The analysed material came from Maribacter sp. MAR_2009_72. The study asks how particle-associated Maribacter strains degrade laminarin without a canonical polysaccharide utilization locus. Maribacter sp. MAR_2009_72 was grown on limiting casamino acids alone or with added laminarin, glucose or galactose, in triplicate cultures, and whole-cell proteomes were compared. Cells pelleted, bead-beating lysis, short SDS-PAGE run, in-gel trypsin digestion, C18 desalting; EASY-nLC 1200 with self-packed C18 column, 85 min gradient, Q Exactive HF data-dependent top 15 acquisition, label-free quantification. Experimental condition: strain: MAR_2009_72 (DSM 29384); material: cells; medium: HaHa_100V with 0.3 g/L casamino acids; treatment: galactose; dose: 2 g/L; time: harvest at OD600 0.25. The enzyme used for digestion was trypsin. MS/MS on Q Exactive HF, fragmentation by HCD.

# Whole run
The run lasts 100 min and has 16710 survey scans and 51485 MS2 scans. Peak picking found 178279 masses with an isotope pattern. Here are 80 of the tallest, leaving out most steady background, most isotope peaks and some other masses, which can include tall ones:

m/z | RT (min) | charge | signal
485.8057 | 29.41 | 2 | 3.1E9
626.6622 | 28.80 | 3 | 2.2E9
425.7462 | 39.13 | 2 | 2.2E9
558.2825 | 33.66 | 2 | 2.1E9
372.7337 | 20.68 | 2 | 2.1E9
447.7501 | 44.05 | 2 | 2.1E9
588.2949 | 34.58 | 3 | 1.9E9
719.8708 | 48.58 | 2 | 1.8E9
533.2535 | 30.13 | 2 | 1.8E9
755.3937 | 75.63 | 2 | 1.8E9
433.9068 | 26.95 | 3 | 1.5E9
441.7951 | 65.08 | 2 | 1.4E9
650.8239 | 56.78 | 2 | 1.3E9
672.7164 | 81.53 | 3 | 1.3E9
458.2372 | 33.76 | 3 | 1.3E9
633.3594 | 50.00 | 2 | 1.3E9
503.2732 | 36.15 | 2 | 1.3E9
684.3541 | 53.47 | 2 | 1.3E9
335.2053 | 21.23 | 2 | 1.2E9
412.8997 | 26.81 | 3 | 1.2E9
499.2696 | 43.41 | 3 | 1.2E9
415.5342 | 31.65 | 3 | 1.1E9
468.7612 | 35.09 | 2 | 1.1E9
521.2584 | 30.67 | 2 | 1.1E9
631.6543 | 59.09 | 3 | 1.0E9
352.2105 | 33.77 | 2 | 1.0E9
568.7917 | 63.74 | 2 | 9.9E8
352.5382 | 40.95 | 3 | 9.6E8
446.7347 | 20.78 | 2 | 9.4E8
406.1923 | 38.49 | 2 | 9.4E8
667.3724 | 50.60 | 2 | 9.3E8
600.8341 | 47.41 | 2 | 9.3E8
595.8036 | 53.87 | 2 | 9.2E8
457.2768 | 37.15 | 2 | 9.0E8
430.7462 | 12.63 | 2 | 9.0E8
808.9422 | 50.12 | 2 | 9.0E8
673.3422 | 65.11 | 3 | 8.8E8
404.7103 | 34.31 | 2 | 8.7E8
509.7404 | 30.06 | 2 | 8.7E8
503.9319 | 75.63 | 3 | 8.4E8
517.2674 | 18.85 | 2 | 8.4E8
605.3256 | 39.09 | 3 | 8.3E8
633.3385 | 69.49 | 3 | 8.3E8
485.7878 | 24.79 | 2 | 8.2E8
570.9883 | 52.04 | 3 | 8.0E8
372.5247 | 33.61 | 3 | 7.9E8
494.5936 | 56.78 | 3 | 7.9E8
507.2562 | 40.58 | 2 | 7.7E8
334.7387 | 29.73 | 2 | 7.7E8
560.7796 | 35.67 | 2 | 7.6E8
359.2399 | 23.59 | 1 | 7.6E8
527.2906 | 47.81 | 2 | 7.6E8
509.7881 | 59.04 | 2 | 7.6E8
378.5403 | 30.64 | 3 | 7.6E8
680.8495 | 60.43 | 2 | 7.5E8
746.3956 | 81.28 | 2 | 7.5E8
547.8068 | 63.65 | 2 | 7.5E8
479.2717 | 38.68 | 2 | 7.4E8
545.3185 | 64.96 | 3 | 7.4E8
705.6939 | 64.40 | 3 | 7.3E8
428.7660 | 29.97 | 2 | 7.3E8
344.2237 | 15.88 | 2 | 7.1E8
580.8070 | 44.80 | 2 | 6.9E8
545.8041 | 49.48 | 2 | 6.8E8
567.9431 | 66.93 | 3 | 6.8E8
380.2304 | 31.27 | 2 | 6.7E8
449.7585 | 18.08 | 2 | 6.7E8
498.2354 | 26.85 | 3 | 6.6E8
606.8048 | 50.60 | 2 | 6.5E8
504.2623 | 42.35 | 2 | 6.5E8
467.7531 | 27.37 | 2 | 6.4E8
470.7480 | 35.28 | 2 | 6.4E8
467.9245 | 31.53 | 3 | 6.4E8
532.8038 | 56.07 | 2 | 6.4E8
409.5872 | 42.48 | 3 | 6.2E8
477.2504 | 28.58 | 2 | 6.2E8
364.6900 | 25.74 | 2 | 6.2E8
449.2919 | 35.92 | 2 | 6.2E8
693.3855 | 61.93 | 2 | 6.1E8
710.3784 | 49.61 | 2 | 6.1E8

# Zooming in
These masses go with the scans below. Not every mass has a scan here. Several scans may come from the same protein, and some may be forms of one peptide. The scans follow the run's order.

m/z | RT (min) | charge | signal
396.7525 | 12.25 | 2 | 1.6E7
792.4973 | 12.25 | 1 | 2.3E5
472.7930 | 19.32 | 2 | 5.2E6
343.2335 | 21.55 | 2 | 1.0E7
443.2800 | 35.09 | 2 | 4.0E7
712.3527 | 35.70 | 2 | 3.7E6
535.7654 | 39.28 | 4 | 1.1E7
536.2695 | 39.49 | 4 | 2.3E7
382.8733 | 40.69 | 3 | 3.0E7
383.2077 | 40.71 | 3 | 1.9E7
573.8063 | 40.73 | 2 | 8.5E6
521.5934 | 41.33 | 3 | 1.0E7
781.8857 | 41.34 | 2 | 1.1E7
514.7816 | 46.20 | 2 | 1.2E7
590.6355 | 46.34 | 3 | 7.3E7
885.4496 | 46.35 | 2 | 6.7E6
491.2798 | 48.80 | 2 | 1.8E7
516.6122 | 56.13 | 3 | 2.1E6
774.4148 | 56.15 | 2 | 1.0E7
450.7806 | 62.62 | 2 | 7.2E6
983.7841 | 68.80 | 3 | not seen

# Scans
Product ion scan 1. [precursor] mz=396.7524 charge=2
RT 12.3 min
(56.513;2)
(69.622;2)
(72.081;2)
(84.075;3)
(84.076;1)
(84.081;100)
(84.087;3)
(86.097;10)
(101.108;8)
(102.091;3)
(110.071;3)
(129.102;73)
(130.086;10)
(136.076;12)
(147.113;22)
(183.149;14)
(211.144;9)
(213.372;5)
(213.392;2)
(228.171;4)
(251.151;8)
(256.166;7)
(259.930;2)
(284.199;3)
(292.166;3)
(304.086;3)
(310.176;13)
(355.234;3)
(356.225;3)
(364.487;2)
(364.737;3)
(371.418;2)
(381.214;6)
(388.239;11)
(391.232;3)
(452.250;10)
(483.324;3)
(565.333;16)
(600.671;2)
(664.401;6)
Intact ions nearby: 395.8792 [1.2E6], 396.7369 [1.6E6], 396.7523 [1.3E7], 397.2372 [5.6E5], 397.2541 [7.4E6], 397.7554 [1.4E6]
Likeliest peptide: KVIAAYK - 99%
Peak assignments:
147.113	y1+
310.176	y2+
381.214	y3+
452.250	y4+
565.333	y5+
664.401	y6+
228.171	b2+
483.324	b5+
129.102	y1-H2O+
130.086	y1-NH3+
292.166	y2-H2O+
211.144	b2-NH3+
101.108	a1+
388.239	precursor-NH3++
256.166	internal IAA
355.234	internal VIAA
72.081	V immonium
84.081	K-NH3 immonium
86.097	L/I immonium
136.076	Y immonium

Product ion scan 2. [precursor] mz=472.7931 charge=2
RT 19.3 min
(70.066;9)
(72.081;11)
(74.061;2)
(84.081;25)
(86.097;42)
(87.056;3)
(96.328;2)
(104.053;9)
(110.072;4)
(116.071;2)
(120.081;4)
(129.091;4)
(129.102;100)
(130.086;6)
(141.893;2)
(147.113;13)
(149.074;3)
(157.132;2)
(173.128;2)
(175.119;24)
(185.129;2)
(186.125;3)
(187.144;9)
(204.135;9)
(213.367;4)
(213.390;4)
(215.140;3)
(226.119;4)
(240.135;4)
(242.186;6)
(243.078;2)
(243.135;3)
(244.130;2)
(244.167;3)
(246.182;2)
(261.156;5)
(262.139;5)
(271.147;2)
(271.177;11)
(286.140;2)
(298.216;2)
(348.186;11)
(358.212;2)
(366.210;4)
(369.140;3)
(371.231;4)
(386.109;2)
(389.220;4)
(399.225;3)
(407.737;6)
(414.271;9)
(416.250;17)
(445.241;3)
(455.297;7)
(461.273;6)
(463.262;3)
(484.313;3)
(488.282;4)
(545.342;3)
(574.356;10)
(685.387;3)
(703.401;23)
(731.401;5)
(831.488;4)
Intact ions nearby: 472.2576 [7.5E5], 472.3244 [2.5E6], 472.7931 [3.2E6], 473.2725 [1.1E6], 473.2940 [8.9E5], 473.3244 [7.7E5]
Likeliest peptide: IKELISNK - 65%; alternatively IKELLSNK - 30%
The sequence fits with Ile and with Leu.
Peak assignments under the best match:
147.113	y1+
261.156	y2+
348.186	y3+
461.273	y4+
574.356	y5+
703.401	y6+
831.488	y7+
416.250	y7++
242.186	b2+
371.231	b3+
484.313	b4+
129.102	y1-H2O+
130.086	y1-NH3+
244.130	y2-NH3+
685.387	y6-H2O+
407.737	y7-NH3++
84.081	K-NH3 immonium
86.097	L/I immonium
87.056	N immonium

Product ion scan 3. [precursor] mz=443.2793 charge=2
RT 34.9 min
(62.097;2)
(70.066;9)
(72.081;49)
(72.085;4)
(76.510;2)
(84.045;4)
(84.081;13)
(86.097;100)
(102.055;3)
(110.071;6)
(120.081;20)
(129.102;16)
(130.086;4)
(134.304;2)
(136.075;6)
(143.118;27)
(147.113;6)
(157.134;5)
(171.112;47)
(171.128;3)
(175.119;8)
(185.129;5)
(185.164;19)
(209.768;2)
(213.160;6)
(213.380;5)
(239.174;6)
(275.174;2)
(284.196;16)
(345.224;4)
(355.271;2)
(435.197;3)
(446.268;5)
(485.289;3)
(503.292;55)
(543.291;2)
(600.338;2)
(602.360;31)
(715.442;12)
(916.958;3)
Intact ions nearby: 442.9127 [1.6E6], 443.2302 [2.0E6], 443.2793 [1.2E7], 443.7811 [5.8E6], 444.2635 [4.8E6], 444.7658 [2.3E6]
Likeliest peptide: VALVGTGIR - 99%
Peak assignments:
175.119	y1+
345.224	y3+
446.268	y4+
503.292	y5+
602.360	y6+
715.442	y7+
171.112	b2+
284.196	b3+
143.118	a2+
157.134	internal AL-CO
185.129	internal AL
185.164	internal LV-CO
213.160	internal LV
72.081	V immonium
86.097	L/I immonium

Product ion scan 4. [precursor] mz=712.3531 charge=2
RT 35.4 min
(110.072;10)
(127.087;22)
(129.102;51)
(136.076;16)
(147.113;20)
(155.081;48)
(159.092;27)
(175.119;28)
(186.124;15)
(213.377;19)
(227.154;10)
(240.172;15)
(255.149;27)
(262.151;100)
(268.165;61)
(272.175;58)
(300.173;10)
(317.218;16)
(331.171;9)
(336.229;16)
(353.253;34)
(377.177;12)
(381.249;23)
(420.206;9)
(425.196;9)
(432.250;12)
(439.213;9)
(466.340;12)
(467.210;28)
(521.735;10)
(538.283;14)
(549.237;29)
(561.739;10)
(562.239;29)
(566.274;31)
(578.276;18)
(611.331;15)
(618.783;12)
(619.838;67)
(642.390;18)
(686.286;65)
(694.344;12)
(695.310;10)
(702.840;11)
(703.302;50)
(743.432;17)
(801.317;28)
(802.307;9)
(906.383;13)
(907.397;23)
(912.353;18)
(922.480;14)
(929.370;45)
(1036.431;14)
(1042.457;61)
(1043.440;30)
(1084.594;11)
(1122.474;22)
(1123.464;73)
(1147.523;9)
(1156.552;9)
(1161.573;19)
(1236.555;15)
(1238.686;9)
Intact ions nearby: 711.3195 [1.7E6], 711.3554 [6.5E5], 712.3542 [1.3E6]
Likeliest peptide: GPLLLQDHGDDSR at M+1 - 95%
Peak assignments:
175.119	y1+
262.151	y2+
377.177	y3+
549.237	y5+
686.286	y6+
801.317	y7+
929.370	y8+
1042.457	y9+
521.735	y9++
578.276	y10++
155.081	b2+
268.165	b3+
381.249	b4+
1161.573	b11+
912.353	y8-NH3+
127.087	a2+
240.172	a3+
353.253	a4+
702.840	precursor-H2O++
110.072	H immonium

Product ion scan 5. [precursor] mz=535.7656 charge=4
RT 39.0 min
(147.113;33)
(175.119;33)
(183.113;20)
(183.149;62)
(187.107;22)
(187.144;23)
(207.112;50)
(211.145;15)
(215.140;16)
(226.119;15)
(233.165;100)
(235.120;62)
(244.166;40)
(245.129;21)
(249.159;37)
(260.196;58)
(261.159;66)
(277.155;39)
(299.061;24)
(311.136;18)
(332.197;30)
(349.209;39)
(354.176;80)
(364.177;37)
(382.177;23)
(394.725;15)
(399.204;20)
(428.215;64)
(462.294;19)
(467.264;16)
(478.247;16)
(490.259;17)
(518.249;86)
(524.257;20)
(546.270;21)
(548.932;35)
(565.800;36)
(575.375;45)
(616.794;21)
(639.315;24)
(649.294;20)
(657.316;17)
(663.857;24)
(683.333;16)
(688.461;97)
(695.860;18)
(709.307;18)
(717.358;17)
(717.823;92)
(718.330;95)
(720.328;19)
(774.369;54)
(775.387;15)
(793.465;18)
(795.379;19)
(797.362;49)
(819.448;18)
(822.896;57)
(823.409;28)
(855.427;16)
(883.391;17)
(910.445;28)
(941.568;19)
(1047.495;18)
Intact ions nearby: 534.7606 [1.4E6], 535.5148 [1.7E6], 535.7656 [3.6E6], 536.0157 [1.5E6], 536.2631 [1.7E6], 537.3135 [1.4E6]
Likeliest peptide: LFAYPLSDNAHINHNQER at M+1 - 99%
Peak assignments:
175.119	y1+
546.270	y4+
683.333	y5+
797.362	y6+
910.445	y7+
1047.495	y8+
524.257	y8++
616.794	y10++
717.823	y12++
774.369	y13++
822.896	y14++
548.932	y14+++
261.159	b2+
332.197	b3+
709.307	y12-NH3++
233.165	a2+
382.177	internal FAY
718.330	y12++ isotope

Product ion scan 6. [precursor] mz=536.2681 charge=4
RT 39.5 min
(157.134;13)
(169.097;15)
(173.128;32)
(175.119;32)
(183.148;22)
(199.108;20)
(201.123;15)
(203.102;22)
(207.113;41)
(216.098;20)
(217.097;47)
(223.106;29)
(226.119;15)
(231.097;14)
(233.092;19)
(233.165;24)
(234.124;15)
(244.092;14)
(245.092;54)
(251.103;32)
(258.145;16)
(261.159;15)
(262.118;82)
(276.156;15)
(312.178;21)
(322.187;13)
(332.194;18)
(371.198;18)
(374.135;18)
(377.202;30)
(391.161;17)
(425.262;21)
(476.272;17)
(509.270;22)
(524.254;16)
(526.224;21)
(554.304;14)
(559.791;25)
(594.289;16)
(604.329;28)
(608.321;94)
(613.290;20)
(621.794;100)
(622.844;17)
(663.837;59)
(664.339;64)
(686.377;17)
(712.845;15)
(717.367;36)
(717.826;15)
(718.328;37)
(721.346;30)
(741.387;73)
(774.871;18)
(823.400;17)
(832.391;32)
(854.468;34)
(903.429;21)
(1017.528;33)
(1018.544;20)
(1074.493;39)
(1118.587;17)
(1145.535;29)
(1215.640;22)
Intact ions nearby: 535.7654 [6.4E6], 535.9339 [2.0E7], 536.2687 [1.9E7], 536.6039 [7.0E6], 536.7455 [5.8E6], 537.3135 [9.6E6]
Likeliest peptide: LFAYPLSDNAHINHNQER at M+3 - 45%
Peak assignments:
175.119	y1+
524.254	y8++
717.826	y12++
261.159	b2+
332.194	b3+
233.165	a2+
718.328	y12++ isotope

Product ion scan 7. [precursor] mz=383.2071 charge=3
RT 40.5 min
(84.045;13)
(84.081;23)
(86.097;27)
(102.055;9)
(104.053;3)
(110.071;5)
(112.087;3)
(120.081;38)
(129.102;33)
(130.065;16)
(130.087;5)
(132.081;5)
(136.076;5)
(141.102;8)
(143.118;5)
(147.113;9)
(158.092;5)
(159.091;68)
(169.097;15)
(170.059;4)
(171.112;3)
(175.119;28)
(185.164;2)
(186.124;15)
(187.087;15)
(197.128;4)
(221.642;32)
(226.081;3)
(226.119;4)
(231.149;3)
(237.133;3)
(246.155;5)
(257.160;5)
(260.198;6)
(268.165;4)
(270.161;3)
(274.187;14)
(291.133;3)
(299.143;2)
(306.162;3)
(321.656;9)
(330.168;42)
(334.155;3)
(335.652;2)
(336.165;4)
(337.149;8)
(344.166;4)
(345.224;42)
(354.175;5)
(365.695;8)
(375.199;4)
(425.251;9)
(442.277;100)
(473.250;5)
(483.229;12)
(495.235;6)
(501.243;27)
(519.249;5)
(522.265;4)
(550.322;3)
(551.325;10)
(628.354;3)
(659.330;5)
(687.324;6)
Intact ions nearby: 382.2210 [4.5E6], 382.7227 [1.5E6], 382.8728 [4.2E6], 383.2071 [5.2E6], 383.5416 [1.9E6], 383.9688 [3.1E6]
Likeliest peptide: ENKFWPAVR at M+1 - 99%
Peak assignments:
175.119	y1+
274.187	y2+
345.224	y3+
442.277	y4+
221.642	y4++
628.354	y5+
158.092	y1-NH3+
257.160	y2-NH3+
425.251	y4-NH3+
226.081	b2-H2O+
354.175	b3-H2O+
501.243	b4-H2O+
687.324	b5-H2O+
344.166	b5-H2O++
102.055	a1+
141.102	internal PA-CO
143.118	internal AV-CO
169.097	internal PA
171.112	internal AV
268.165	internal PAV
306.162	internal FW-CO
334.155	internal FW
84.045	E-H2O immonium
84.081	K-NH3 immonium
112.087	R-NH3 immonium
120.081	F immonium
159.091	W immonium

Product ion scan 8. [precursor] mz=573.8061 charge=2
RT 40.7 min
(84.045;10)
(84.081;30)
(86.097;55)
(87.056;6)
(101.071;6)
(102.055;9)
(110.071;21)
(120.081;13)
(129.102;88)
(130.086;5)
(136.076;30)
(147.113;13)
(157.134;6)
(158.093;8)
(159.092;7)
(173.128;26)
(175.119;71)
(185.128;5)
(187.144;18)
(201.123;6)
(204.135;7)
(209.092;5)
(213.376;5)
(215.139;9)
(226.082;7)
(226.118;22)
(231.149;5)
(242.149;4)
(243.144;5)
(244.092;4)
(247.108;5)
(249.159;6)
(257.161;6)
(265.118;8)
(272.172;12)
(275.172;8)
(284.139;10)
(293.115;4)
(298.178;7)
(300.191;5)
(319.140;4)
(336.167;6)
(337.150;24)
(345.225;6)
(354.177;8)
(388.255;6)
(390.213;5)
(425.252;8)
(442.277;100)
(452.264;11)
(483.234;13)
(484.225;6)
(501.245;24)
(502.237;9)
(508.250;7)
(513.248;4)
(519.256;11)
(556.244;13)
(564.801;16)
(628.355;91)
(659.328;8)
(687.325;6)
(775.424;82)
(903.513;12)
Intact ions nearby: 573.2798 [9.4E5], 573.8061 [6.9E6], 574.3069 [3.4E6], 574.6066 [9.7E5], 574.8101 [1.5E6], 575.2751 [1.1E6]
Likeliest peptide: ENKFWPAVR - 99%
Peak assignments:
175.119	y1+
345.225	y3+
442.277	y4+
628.355	y5+
775.424	y6+
903.513	y7+
452.264	y7++
244.092	b2+
519.256	b4+
158.093	y1-NH3+
257.161	y2-NH3+
425.252	y4-NH3+
226.082	b2-H2O+
354.177	b3-H2O+
501.245	b4-H2O+
687.325	b5-H2O+
102.055	a1+
564.801	precursor-H2O++
243.144	internal NK
284.139	internal WP
390.213	internal NKF
84.045	E-H2O immonium
84.081	K-NH3 immonium
87.056	N immonium
120.081	F immonium
159.092	W immonium

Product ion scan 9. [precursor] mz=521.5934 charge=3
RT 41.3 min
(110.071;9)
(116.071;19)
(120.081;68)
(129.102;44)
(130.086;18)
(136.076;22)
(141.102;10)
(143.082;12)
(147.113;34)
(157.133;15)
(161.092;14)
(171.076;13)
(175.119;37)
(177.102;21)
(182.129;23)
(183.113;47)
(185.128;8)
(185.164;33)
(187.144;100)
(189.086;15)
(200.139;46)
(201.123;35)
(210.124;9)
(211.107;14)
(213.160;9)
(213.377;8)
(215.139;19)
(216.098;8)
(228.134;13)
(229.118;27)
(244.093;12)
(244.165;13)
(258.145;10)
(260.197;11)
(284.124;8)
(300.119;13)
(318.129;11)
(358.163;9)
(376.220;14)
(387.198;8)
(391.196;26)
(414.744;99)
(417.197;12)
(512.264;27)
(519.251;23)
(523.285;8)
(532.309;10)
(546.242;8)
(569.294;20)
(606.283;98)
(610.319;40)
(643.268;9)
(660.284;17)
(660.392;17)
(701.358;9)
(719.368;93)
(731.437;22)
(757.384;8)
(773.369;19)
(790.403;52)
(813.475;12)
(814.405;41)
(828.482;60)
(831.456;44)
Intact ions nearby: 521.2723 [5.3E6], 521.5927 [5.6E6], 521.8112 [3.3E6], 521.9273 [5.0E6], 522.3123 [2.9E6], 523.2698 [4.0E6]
Likeliest peptide: STEVENIALSQSER - 98%
Peak assignments:
175.119	y1+
391.196	y3+
519.251	y4+
606.283	y5+
719.368	y6+
790.403	y7+
189.086	b2+
318.129	b3+
417.197	b4+
546.242	b5+
660.284	b6+
773.369	b7+
701.358	y6-H2O+
387.198	y7-NH3++
171.076	b2-H2O+
300.119	b3-H2O+
161.092	a2+
358.163	internal EVE

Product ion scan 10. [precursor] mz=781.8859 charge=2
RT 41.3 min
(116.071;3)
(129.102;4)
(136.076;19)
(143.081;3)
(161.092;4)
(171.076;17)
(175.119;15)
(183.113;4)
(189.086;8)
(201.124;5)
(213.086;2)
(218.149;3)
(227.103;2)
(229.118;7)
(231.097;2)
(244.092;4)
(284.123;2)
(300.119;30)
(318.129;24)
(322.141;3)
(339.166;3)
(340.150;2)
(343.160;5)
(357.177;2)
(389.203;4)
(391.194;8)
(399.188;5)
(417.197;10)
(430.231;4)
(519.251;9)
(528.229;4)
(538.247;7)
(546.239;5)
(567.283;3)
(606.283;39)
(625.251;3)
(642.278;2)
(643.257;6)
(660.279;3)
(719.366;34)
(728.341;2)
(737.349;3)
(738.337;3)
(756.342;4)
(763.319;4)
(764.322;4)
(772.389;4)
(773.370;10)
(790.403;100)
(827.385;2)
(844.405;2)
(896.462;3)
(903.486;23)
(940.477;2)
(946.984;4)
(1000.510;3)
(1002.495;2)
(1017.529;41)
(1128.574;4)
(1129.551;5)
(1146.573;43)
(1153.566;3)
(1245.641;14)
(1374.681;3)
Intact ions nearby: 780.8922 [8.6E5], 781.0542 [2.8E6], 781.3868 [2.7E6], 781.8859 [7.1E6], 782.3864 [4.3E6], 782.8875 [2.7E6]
The same neutral mass as scan 9, at another charge and at about the same time. Shared peaks include scan 9's b6+, b7+, y1+, y3+, y4+, y5+, y6+ and y7+.
Likeliest peptide: STEVENIALSQSER - 98%
Peak assignments:
175.119	y1+
391.194	y3+
519.251	y4+
606.283	y5+
719.366	y6+
790.403	y7+
903.486	y8+
1017.529	y9+
1146.573	y10+
1245.641	y11+
1374.681	y12+
189.086	b2+
318.129	b3+
417.197	b4+
546.239	b5+
660.279	b6+
773.370	b7+
844.405	b8+
772.389	y7-H2O+
1000.510	y9-NH3+
1129.551	y10-NH3+
171.076	b2-H2O+
300.119	b3-H2O+
399.188	b4-H2O+
528.229	b5-H2O+
643.257	b6-NH3+
756.342	b7-NH3+
161.092	a2+
389.203	a4+
183.113	internal LS-H2O
201.124	internal LS
213.086	internal TE-H2O
229.118	internal EV
231.097	internal TE
244.092	internal EN
339.166	internal ENI-H2O
343.160	internal VEN
357.177	internal ENI

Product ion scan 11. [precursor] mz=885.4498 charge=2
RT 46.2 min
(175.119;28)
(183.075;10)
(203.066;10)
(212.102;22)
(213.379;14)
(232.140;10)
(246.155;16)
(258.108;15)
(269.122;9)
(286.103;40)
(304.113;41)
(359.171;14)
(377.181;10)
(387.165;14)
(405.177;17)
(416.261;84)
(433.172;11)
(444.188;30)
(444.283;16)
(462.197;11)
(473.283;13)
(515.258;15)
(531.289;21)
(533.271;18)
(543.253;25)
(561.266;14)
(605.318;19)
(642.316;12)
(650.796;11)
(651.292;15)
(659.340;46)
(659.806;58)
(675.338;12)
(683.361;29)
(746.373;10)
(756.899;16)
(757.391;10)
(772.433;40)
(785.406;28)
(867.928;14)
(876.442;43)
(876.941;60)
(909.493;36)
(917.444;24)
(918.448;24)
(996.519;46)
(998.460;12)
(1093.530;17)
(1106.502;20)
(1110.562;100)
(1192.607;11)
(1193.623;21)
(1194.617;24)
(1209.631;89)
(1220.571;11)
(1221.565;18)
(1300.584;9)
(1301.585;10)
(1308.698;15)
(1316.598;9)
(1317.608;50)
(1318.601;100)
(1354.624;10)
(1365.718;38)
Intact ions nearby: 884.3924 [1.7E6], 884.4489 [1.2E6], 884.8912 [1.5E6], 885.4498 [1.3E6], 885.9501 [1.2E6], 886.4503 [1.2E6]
Likeliest peptide: EAGFGVVNSHIQDGIAR - 99%
Peak assignments:
175.119	y1+
246.155	y2+
416.261	y4+
531.289	y5+
659.340	y6+
772.433	y7+
909.493	y8+
996.519	y9+
1110.562	y10+
1209.631	y11+
605.318	y11++
1308.698	y12+
1365.718	y13+
683.361	y13++
756.899	y14++
785.406	y15++
258.108	b3+
405.177	b4+
462.197	b5+
561.266	b6+
998.460	b10+
1354.624	b13+
1192.607	y11-NH3+
183.075	b2-H2O+
387.165	b4-H2O+
444.188	b5-H2O+
543.253	b6-H2O+
642.316	b7-H2O+
1093.530	b11-H2O+
377.181	a4+
533.271	a6+
876.442	precursor-H2O++
876.941	precursor-NH3++

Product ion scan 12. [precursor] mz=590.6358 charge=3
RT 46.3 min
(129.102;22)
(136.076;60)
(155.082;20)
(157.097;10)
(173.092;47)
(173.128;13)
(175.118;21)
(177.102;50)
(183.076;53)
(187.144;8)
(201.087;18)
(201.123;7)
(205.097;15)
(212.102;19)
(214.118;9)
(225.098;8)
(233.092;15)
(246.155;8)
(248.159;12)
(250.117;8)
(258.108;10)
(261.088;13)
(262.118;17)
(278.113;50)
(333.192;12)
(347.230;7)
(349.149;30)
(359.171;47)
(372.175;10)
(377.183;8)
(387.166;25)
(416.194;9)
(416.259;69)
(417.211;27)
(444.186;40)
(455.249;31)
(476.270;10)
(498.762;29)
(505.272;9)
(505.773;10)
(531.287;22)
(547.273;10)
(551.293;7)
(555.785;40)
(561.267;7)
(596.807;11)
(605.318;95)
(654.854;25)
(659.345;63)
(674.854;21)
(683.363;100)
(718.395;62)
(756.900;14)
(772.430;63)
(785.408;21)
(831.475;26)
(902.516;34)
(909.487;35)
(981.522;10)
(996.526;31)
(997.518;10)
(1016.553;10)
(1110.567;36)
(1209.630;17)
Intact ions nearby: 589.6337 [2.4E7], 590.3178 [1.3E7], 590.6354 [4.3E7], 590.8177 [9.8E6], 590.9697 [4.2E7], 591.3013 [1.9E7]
The same neutral mass as scan 11, at another charge and at about the same time. The peaks in common include that scan's y8+, y9+, y10+, y11+, y11++, y13++, y14++ and y15++.
Likeliest peptide: EAGFGVVNSHIQDGIAR - 99%
Peak assignments:
175.118	y1+
246.155	y2+
416.259	y4+
531.287	y5+
659.345	y6+
772.430	y7+
909.487	y8+
455.249	y8++
996.526	y9+
498.762	y9++
1110.567	y10+
555.785	y10++
1209.630	y11+
605.318	y11++
654.854	y12++
683.363	y13++
756.900	y14++
785.408	y15++
201.087	b2+
258.108	b3+
561.267	b6+
596.807	y11-NH3++
674.854	y13-NH3++
183.076	b2-H2O+
387.166	b4-H2O+
444.186	b5-H2O+
547.273	b11-H2O++
173.092	a2+
129.102	internal GV-CO
157.097	internal GV
177.102	internal GF-CO
205.097	internal GF
214.118	internal VN
225.098	internal SH
262.118	internal GFG

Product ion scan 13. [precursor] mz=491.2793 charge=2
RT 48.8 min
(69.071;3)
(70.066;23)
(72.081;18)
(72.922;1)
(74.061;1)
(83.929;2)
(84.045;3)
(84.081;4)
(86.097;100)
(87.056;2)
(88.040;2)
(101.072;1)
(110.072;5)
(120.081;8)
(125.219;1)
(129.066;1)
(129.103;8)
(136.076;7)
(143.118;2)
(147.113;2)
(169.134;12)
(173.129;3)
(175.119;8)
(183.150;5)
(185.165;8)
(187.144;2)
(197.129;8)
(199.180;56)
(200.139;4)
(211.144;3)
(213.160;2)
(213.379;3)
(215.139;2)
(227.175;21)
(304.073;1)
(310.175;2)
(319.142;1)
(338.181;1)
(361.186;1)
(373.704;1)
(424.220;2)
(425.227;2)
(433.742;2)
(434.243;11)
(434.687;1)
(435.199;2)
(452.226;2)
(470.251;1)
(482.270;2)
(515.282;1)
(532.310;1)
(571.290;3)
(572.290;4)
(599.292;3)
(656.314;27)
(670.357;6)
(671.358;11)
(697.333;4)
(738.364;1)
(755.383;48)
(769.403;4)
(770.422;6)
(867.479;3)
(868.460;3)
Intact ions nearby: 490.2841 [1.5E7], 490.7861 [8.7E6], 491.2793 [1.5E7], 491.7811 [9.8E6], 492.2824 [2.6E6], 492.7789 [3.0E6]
Likeliest peptide: LIVGFNYR - 99%
Peak assignments:
175.119	y1+
338.181	y2+
452.226	y3+
599.292	y4+
656.314	y5+
755.383	y6+
868.460	y7+
227.175	b2+
435.199	y3-NH3+
199.180	a2+
482.270	precursor-H2O++
185.165	internal IV-CO
213.160	internal IV
319.142	internal GFN
72.081	V immonium
86.097	L/I immonium
87.056	N immonium
120.081	F immonium
136.076	Y immonium

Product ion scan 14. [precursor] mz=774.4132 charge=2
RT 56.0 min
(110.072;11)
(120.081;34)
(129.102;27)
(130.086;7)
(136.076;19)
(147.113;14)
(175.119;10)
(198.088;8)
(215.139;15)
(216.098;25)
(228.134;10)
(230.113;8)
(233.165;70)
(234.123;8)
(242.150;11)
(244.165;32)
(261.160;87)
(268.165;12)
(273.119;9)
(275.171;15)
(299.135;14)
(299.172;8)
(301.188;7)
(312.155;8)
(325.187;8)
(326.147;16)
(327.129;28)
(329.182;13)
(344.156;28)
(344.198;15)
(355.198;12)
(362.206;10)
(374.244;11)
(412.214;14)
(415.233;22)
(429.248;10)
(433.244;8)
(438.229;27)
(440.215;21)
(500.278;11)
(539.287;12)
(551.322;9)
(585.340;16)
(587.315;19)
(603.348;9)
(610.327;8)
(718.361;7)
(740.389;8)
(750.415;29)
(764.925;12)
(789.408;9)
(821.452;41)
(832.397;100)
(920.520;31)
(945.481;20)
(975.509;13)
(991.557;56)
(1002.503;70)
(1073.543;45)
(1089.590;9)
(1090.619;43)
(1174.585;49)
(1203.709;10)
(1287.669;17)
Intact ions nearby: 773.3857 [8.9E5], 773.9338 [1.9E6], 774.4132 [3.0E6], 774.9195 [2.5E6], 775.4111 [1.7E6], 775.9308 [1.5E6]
Likeliest peptide: IFLTAGLGGMSGAQPK - 99%
Peak assignments:
147.113	y1+
244.165	y2+
500.278	y5+
587.315	y6+
718.361	y7+
832.397	y9+
945.481	y10+
1002.503	y11+
1073.543	y12+
1174.585	y13+
1287.669	y14+
261.160	b2+
374.244	b3+
603.348	b6+
129.102	y1-H2O+
130.086	y1-NH3+
355.198	y3-NH3+
585.340	b6-H2O+
233.165	a2+
198.088	internal SGA-H2O
215.139	internal LT
216.098	internal SGA
228.134	internal GLG
230.113	internal TAG
242.150	internal AGL
299.172	internal AGLG
344.156	internal SGAQ
344.198	internal FLT-H2O
362.206	internal FLT
433.244	internal FLTA
120.081	F immonium

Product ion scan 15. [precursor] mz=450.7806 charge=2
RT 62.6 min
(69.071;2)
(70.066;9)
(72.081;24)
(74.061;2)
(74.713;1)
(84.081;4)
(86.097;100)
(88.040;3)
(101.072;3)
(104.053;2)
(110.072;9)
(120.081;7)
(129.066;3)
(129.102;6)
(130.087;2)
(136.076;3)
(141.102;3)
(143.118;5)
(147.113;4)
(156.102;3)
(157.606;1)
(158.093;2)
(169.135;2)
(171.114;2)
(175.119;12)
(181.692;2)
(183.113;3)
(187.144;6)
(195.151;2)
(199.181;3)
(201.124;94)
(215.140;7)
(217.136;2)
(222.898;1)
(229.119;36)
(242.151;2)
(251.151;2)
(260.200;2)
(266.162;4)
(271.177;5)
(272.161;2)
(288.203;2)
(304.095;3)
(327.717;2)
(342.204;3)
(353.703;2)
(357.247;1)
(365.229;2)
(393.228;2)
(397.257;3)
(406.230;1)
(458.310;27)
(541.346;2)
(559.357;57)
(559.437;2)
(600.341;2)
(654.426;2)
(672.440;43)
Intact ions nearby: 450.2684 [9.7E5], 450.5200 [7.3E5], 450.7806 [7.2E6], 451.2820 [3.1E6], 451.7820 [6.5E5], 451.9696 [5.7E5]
Likeliest peptide: DIITGILR - 80%
Peak assignments:
175.119	y1+
288.203	y2+
458.310	y4+
559.357	y5+
672.440	y6+
229.119	b2+
342.204	b3+
158.093	y1-NH3+
271.177	y2-NH3+
541.346	y5-H2O+
654.426	y6-H2O+
327.717	y6-H2O++
88.040	a1+
201.124	a2+
143.118	internal GI-CO
171.114	internal GI
187.144	internal IT-CO
215.140	internal IT
272.161	internal ITG
74.061	T immonium
86.097	L/I immonium

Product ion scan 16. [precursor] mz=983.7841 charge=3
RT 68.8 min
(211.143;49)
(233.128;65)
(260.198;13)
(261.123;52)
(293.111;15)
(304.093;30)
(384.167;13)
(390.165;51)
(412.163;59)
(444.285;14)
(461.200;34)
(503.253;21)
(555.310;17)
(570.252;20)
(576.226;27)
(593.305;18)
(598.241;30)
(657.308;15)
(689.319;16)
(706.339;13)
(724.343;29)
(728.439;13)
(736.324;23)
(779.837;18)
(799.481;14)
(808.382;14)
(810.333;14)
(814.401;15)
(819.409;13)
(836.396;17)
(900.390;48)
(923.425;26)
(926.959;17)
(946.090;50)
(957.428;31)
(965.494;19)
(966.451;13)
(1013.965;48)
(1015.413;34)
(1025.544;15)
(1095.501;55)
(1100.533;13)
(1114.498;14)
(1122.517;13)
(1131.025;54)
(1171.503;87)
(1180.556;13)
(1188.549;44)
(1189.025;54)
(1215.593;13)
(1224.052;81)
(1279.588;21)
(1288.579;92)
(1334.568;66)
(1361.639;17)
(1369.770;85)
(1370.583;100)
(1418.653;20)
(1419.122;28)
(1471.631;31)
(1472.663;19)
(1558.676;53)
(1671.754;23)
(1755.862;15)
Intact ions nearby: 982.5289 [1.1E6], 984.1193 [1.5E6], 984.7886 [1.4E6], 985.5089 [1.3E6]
Likeliest peptide: EYPETMLGFYFEGEYYEQLGEPKK at M+2 - 30%
Peak assignments:
1013.965	y16++
1279.588	y21++
293.111	b2+
390.165	b3+

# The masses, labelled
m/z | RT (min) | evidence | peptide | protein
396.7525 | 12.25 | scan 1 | KVIAAYK | -
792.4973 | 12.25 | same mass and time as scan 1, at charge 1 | KVIAAYK | -
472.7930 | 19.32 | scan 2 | IKELISNK (I or L uncertain) | 4,5-dihydroxyphthalate dehydrogenase (A0A223VB72)
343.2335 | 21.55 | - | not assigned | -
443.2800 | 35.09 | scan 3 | VALVGTGIR | 4,5-dihydroxyphthalate dehydrogenase (A0A223VB72)
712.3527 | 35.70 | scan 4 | GPLLLQDHGDDSR at M+1 | a variant or close relative of 3-keto-alpha-glucoside-1,2-lyase/3-keto-2-hydroxy-glucal hydratase domain-containing protein (A0ABY0UVX5)
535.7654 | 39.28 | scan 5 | LFAYPLSDNAHINHNQER at M+1 | -
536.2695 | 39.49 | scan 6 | LFAYPLSDNAHINHNQER at M+3 (only a guess) | -
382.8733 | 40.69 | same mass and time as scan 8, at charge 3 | ENKFWPAVR | -
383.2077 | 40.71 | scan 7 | ENKFWPAVR at M+1 | -
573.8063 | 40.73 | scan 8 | ENKFWPAVR | -
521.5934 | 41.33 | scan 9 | STEVENIALSQSER | -
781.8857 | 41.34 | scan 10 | STEVENIALSQSER | -
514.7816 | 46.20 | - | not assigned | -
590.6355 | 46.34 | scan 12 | EAGFGVVNSHIQDGIAR | -
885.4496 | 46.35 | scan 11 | EAGFGVVNSHIQDGIAR | -
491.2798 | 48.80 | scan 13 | LIVGFNYR | 4,5-dihydroxyphthalate dehydrogenase (A0A223VB72)
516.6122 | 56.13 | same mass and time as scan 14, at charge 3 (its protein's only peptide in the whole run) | IFLTAGLGGMSGAQPK | hutU (rests on one peptide)
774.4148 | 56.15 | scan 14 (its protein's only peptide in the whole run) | IFLTAGLGGMSGAQPK | hutU (rests on one peptide)
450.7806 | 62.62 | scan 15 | DIITGILR (uncertain) | -
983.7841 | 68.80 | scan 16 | EYPETMLGFYFEGEYYEQLGEPKK at M+2 (only a guess) | -

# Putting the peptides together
- Scans 2, 3 and 13: 3 peptides of 4,5-dihydroxyphthalate dehydrogenase (CJ263_01685, A0A223VB72, Maribacter cobaltidurans). These scans cover residues 23-31, 140-147 and 155-162 of its 451 residues.